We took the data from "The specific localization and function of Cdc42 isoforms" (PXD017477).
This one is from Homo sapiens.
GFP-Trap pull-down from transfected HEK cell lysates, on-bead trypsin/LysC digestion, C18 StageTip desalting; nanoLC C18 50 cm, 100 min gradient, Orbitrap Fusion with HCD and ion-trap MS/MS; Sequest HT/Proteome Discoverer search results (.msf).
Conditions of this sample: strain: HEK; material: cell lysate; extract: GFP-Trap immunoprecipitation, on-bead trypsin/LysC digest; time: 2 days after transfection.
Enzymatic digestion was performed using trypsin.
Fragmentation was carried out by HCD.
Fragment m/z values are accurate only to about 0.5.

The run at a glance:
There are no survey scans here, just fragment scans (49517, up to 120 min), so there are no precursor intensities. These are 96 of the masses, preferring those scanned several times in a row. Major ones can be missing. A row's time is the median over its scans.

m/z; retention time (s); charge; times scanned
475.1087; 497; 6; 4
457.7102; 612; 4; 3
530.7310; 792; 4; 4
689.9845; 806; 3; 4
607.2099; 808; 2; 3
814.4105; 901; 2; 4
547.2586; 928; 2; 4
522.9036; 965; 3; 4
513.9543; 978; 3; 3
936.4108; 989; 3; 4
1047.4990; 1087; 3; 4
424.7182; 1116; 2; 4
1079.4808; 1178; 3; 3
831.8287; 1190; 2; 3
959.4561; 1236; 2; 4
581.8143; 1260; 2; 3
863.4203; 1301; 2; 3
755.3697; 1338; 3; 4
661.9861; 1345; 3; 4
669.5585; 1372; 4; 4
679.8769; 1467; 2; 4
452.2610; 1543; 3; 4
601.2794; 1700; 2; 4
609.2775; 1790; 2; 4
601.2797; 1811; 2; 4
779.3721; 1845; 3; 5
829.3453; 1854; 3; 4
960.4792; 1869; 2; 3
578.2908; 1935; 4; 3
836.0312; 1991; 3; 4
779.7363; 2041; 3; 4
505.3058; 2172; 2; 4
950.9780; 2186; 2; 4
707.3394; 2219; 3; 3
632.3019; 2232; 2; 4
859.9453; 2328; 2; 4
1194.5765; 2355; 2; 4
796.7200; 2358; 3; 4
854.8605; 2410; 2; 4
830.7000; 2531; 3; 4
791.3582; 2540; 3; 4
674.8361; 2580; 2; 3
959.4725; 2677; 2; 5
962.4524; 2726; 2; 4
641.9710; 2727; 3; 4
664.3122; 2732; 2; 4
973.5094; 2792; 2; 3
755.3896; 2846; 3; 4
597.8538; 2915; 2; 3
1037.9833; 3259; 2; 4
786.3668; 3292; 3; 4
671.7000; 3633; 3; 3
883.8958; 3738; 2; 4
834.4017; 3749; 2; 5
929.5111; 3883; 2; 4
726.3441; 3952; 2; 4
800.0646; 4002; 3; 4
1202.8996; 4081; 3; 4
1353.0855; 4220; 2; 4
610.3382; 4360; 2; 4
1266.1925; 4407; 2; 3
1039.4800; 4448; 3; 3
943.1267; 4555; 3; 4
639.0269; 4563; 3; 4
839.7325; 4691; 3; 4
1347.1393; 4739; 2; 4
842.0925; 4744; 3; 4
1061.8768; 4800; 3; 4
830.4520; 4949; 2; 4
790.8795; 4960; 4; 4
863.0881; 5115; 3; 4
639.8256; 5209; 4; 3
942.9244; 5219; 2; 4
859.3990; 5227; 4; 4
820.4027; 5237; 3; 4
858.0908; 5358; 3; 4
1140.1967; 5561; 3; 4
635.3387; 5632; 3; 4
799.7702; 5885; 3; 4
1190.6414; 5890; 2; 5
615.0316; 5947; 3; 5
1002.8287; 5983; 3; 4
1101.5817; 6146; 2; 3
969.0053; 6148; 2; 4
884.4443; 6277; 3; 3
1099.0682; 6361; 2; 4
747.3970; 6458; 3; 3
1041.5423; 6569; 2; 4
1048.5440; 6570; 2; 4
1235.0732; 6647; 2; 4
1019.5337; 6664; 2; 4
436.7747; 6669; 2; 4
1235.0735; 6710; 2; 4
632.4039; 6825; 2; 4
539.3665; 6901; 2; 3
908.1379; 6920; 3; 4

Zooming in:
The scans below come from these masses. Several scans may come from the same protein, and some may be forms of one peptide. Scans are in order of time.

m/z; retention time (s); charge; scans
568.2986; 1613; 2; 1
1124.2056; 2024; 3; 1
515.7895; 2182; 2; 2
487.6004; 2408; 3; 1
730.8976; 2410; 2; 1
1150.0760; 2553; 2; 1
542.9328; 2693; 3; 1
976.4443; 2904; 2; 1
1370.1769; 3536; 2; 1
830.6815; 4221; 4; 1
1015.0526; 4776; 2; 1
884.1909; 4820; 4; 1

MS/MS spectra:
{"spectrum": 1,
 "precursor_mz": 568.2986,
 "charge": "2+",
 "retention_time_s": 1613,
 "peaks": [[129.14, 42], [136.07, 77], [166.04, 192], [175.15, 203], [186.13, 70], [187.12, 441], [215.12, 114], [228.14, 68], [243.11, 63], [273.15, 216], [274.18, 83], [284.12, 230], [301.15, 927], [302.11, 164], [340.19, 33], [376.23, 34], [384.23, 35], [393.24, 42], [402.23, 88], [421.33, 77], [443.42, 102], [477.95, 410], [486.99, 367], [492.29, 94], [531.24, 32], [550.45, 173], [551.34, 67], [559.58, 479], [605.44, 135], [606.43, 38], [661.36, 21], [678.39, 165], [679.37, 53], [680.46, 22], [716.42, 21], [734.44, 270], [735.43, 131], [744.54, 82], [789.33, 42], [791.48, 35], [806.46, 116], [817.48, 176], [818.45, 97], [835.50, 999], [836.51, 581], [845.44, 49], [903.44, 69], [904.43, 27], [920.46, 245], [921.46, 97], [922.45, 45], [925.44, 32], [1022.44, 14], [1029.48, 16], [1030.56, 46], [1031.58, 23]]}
ID: YHTEIVFAR
Posterior probability: 99%
Interpreted peaks:
y1	175.15
y2-H2O	228.14
a2	273.15
b2-NH3	284.12
b2	301.15
y3-NH3	376.23
b3-H2O	384.23
y3	393.24
b3	402.23
y8-H2O²⁺	477.95
y8²⁺	486.99
y4	492.29
b4	531.24
precursor-H2O²⁺	559.58
y5	605.44
y5 isotope	606.43
y6-H2O	716.42
y6	734.44
y6 isotope	735.43
y7-H2O	817.48
y7	835.50
y7 isotope	836.51

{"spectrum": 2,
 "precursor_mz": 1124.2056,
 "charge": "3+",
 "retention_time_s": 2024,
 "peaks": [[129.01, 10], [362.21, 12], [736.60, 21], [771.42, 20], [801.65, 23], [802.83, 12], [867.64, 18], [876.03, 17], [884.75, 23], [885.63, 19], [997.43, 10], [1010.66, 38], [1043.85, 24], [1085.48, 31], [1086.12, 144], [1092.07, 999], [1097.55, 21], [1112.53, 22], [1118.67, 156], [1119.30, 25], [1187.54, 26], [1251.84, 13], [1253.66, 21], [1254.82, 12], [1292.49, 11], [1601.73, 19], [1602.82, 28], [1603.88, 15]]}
ID: no confident match

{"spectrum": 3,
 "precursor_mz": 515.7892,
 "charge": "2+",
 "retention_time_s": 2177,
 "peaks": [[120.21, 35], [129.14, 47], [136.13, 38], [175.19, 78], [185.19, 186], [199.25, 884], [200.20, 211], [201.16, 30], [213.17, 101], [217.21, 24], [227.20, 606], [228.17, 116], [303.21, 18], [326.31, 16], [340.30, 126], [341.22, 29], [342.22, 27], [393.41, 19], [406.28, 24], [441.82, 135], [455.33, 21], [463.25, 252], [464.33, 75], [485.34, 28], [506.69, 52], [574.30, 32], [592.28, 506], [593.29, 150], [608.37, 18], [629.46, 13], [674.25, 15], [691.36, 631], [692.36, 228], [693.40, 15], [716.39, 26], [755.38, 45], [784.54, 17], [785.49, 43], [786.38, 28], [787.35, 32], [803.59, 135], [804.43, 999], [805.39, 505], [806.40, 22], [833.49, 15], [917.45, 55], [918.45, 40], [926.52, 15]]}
ID: LIIVEGCQR
Posterior probability: 90%
Interpreted peaks:
y1	175.19
a2	199.25
b2	227.20
y2	303.21
b3	340.30
y3	406.28
y4	463.25
y4 isotope	464.33
y5-H2O	574.30
y5	592.28
y5 isotope	593.29
y6	691.36
y6 isotope	692.36
y7-NH3	787.35
y7	804.43
y7 isotope	805.39
y8	917.45
y8 isotope	918.45

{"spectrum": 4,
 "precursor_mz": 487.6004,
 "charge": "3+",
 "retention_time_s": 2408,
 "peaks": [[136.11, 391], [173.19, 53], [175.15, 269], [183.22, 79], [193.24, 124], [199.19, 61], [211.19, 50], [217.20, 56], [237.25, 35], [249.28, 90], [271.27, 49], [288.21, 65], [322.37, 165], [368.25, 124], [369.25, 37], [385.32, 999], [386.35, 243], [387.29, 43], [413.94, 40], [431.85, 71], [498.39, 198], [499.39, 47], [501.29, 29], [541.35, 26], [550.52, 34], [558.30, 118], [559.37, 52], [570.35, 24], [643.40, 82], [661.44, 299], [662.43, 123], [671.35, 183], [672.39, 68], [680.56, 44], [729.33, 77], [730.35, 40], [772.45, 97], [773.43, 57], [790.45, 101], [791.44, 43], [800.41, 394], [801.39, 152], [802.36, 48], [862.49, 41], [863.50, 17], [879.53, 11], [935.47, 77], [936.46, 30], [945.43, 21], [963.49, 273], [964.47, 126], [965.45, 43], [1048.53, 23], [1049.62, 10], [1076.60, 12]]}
ID: TNREGLEYIPLR
Posterior probability: 99%
Interpreted peaks:
imm Y	136.11
y1	175.15
y3²⁺	193.24
b2-NH3	199.19
y2	288.21
y3-NH3	368.25
y3-NH3 isotope	369.25
y3	385.32
y3 isotope	386.35
y4	498.39
y4 isotope	499.39
b4	501.29
b5-NH3	541.35
b5	558.30
b5 isotope	559.37
y5-H2O	643.40
y5	661.44
y5 isotope	662.43
b6	671.35
b6 isotope	672.39
y11²⁺	680.56
y6-H2O or a7	772.45
y6	790.45
y6 isotope	791.44
b7	800.41
b7 isotope	801.39
b8-H2O	945.43
b8	963.49
b8 isotope	964.47
b9	1076.60

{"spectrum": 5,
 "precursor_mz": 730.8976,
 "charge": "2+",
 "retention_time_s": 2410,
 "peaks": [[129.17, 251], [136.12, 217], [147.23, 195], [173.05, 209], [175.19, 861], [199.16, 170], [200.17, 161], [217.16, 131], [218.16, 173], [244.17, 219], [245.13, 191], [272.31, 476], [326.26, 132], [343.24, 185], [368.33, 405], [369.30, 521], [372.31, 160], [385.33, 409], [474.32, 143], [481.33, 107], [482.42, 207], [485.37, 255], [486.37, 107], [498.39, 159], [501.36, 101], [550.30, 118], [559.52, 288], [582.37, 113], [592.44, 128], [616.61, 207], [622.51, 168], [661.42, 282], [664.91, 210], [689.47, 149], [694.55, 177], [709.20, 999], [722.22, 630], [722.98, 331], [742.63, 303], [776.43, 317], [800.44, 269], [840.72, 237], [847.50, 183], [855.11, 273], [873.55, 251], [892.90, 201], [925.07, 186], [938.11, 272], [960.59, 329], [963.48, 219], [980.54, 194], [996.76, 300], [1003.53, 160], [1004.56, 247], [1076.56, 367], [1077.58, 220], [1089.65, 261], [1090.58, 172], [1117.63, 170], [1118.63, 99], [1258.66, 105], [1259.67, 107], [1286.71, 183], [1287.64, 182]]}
Same neutral mass as scan 4, in a different charge state and at about the same time. Shared peaks include that scan's b4, b7, b8, b9, y1, y3, y4 and y5.
ID: TNREGLEYIPLR
Posterior probability: 99%
Interpreted peaks:
imm Y	136.12
y1	175.19
b2-NH3	199.16
b3	372.31
y3	385.33
b8²⁺	482.42
y4	498.39
b4	501.36
y5	661.42
precursor-H2O²⁺	722.22
b7	800.44
y8	960.59
b8	963.48
b9	1076.56
b9 isotope	1077.58
y9	1089.65
y9 isotope	1090.58
b11	1286.71
b11 isotope	1287.64

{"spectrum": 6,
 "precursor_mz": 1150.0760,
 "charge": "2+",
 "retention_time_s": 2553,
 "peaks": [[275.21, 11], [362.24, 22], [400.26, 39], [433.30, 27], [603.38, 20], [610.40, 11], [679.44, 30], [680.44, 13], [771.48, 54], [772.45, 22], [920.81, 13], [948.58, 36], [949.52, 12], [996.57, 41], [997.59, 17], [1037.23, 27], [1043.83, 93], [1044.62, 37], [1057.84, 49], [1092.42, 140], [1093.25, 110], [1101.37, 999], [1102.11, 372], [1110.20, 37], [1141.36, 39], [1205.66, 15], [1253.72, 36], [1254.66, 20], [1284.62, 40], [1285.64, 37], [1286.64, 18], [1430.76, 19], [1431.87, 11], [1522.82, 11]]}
ID: no confident match

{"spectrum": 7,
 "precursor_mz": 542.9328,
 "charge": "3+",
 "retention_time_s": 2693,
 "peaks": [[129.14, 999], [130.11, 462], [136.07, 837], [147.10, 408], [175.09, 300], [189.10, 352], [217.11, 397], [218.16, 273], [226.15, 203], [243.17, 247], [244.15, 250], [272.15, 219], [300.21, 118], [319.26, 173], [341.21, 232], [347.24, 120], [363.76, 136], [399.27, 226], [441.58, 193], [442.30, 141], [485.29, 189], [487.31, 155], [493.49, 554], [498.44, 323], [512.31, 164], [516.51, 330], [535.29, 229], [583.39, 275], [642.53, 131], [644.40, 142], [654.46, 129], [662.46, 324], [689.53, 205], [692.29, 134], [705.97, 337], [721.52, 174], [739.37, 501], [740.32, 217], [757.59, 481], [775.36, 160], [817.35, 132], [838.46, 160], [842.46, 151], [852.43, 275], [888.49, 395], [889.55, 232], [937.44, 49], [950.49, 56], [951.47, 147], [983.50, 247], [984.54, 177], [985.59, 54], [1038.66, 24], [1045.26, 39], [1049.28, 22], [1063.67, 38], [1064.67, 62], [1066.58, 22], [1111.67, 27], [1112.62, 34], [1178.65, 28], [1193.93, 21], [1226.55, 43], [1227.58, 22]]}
ID: ICSPDKMIGFSETAK
Posterior probability: 90%
Interpreted peaks:
y1-H2O	129.14
y1	147.10
a2	189.10
b2	217.11
y2	218.16
y3	319.26
y12³⁺	442.30
y5	535.29
b6	644.40
y12²⁺	662.46
y13²⁺	705.97
y7	739.37
y7 isotope	740.32
y14²⁺	757.59
b7	775.36
y8	852.43
b8	888.49
b8 isotope	889.55
y9	983.50
y9 isotope	984.54
y10	1111.67
y11	1226.55
y11 isotope	1227.58

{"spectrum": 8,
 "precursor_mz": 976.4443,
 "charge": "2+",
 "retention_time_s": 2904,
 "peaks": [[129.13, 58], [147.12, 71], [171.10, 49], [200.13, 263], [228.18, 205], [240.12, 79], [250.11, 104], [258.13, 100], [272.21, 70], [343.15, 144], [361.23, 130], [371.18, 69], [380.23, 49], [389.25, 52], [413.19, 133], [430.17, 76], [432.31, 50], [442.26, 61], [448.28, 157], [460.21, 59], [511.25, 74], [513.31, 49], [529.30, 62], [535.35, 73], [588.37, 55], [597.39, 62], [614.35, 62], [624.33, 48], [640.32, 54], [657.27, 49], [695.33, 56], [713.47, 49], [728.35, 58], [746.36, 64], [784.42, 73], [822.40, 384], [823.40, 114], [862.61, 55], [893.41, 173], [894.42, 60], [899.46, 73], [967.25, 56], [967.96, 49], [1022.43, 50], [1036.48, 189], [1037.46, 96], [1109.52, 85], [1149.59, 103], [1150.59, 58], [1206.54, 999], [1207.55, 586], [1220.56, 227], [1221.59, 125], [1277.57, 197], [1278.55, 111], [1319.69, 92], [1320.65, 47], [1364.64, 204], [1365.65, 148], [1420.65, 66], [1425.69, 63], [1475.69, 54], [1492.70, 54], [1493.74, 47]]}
ID: VASMAQSAPSEAPSCSPFGK
Posterior probability: 90%
Interpreted peaks:
y1-H2O	129.13
y1	147.12
b2	171.10
b3-H2O	240.12
b3	258.13
a4	361.23
b4-H2O	371.18
b4	389.25
y4-H2O	430.17
a5	432.31
b5-H2O	442.26
y4	448.28
b5	460.21
y5	535.35
b6	588.37
b7-H2O	657.27
b8-H2O	728.35
b8	746.36
y8	822.40
y8 isotope	823.40
y9	893.41
y9 isotope	894.42
y10	1022.43
y11	1109.52
y12	1206.54
y12 isotope	1207.55
y13	1277.57
y13 isotope	1278.55
y14	1364.64
y14 isotope	1365.65
y15-NH3	1475.69
y15	1492.70
y15 isotope	1493.74

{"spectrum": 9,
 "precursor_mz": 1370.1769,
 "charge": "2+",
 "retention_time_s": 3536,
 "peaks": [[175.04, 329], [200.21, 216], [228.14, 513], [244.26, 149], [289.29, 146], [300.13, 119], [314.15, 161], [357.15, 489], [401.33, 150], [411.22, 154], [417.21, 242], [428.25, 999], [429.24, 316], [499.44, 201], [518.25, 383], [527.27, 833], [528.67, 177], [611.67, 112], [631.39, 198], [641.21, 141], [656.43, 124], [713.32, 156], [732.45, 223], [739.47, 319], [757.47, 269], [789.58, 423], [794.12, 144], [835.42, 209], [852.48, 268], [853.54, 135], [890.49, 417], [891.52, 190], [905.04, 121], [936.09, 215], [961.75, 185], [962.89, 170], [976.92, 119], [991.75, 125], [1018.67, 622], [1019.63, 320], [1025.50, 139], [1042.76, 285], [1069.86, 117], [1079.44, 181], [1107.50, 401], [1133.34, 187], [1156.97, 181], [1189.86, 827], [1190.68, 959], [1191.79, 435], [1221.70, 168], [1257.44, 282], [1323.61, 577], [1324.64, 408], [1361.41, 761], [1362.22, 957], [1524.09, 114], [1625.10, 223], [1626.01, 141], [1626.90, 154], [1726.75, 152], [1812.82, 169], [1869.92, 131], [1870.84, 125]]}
ID: NLEAVETLGSTSTICSDKTGTLTQNR
Posterior probability: 90%
Interpreted peaks:
y1	175.04
a2	200.21
b2	228.14
y2	289.29
b3	357.15
b4-NH3	411.22
y3	417.21
b4	428.25
b4 isotope	429.24
y4	518.25
b5	527.27
y5	631.39
b6	656.43
y6	732.45
b7	757.47
y7	789.58
b8-H2O	852.48
b8-H2O isotope	853.54
y8	890.49
y8 isotope	891.52
y9	1018.67
y9 isotope	1019.63
y20²⁺	1042.76
y21²⁺	1107.50
y12	1323.61
y12 isotope	1324.64
precursor-H2O²⁺	1361.41
y17	1812.82
y18	1869.92
y18 isotope	1870.84

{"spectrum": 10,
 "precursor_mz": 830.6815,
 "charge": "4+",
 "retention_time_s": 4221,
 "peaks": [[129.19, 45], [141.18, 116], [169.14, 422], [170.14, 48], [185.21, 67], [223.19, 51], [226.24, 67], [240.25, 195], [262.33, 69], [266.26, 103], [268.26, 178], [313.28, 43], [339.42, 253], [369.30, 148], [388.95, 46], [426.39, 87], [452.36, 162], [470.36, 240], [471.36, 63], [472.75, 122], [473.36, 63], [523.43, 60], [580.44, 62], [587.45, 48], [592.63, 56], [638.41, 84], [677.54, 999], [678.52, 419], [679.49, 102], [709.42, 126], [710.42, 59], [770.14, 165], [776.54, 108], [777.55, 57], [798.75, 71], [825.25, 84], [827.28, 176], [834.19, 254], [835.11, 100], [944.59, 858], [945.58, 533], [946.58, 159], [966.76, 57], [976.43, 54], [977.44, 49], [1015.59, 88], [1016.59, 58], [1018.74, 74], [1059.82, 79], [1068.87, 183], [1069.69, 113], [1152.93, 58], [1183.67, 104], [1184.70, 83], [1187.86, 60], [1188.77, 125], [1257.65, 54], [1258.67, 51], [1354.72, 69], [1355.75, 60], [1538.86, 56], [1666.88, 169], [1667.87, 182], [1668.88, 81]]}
ID: GAPSPGVLGPHASEPQLAPPACTPAAPAVPGPPGPR with an M+1 precursor
Posterior probability: 80%
Alternative assignments: GAPSPGVLGPHASEPQ[+0.9840]LAPPACTPAAPAVPGPPGPR (5%)
A deamidated peptide is hard to tell from a heavier isotope of the unmodified one.
Interpreted peaks for the leading candidate:
b2	129.19
b3	226.24
y5²⁺	262.33
b4	313.28
y7²⁺	339.42
y8²⁺	388.95
y4	426.39
y10²⁺	472.75
y5	523.43
y6	580.44
y13²⁺	592.63
y7	677.54
y7 isotope	678.52
y8	776.54
y8 isotope	777.55
b17²⁺	798.75
y18²⁺	827.28
b18²⁺	834.19
y10	944.59
y10 isotope	945.58
b21²⁺	966.76
y11	1015.59
y11 isotope	1016.59
b23²⁺	1068.87
y13	1183.67
y13 isotope	1184.70
b14	1257.65
b14 isotope	1258.67
b15	1354.72
b15 isotope	1355.75
b18	1666.88
b18 isotope	1667.87

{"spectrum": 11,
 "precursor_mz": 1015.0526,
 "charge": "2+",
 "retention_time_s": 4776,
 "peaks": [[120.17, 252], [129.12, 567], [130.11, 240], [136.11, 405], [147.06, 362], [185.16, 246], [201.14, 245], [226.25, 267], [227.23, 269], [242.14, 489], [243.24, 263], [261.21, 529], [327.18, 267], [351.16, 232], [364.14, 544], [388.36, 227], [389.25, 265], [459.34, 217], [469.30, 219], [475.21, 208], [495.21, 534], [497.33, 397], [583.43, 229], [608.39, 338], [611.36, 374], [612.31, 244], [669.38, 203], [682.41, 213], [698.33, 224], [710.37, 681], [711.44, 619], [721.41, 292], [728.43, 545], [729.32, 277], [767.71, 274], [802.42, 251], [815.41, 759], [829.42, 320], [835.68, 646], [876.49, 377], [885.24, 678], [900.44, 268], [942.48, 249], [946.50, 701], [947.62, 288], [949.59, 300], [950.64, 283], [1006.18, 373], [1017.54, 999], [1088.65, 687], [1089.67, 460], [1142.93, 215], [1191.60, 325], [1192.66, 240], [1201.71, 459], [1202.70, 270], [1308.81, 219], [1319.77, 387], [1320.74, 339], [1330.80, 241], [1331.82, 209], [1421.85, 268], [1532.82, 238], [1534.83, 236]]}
ID: FLVHNVKELEVLLMCNK
Posterior probability: 90%
Interpreted peaks:
y1-H2O	129.12
y1	147.06
y2 or b2	261.21
y3	364.14
a4	469.30
y8²⁺ or b8-H2O²⁺	475.21
y4	495.21
b4	497.33
a5	583.43
y5	608.39
b5	611.36
a6	682.41
b6	710.37
y6	721.41
y7-H2O	802.42
y14²⁺	835.68
y15²⁺ or b15²⁺	885.24
y8	949.59
precursor-H2O²⁺	1006.18
y10	1191.60
b11	1308.81
y11	1319.77
y11 isotope	1320.74
b12	1421.85
y13	1532.82
b13	1534.83

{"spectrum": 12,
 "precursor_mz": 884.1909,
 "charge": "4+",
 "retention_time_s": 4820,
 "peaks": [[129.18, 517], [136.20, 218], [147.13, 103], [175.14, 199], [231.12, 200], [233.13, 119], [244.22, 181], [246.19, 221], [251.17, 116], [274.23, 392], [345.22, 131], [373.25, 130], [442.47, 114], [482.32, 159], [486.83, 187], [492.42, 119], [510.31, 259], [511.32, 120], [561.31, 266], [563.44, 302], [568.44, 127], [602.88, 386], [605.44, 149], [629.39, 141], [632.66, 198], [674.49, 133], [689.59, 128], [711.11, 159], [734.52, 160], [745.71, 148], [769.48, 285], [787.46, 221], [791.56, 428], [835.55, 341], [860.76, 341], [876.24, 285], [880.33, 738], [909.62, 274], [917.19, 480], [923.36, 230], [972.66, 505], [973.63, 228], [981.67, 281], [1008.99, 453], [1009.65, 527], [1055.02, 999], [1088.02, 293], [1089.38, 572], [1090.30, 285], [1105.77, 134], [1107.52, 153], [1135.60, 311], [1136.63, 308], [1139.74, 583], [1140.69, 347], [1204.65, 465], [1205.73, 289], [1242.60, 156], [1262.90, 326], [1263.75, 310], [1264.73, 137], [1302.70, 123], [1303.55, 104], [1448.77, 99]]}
Against scan 1, this peptide measures about 2398.15 Da heavier. Shared peaks include that scan's y4, y5, y6, y7 and y8²⁺.
ID: ACVVHGSDLKDMTSEQLDDILKYHTEIVFAR
Posterior probability: 90%
Interpreted peaks:
imm Y	136.20
a2	147.13
b2 or y1	175.14
y2	246.19
b3	274.23
b4	373.25
a5	482.32
y8²⁺	486.83
y4	492.42
b5	510.31
b11²⁺	563.44
y5	605.44
y10²⁺	632.66
y6	734.52
y12²⁺	745.71
b8	769.48
b15²⁺	787.46
y7	835.55
y14²⁺	860.76
y15²⁺	917.19
y8	972.66
y8 isotope	973.63
y26³⁺	1008.99
y27³⁺	1055.02
y28³⁺	1088.02
y18²⁺	1089.38
b11-H2O	1107.52
y9	1135.60
y19²⁺	1139.74
y21²⁺	1262.90
y10	1263.75
y10 isotope	1264.73

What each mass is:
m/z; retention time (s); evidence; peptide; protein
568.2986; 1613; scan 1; YHTEIVFAR; ATP1A1
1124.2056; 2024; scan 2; unknown; -
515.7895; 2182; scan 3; LIIVEGCQR; ATP1A1 (or a close relative)
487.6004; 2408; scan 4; TNREGLEYIPLR; DHCR24
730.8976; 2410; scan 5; TNREGLEYIPLR; DHCR24
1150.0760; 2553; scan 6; unknown; -
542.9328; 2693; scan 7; ICSPDKMIGFSETAK; NSF
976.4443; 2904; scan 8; VASMAQSAPSEAPSCSPFGK; MPP1
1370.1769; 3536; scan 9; NLEAVETLGSTSTICSDKTGTLTQNR; ATP1A1 (or a close relative)
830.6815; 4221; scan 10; GAPSPGVLGPHASEPQLAPPACTPAAPAVPGPPGPR with an M+1 precursor (uncertain); PAK4
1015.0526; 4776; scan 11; FLVHNVKELEVLLMCNK; RPL32
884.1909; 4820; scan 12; ACVVHGSDLKDMTSEQLDDILKYHTEIVFAR; ATP1A1

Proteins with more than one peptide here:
- Scans 1, 3, 9 and 12: 4 peptides of Sodium/potassium-transporting ATPase subunit alpha-1 (ATP1A1, P05023). These scans cover residues 360-385, 662-692 and 699-707 of its 1023 residues. 2 of the peptides could also come from a close relative.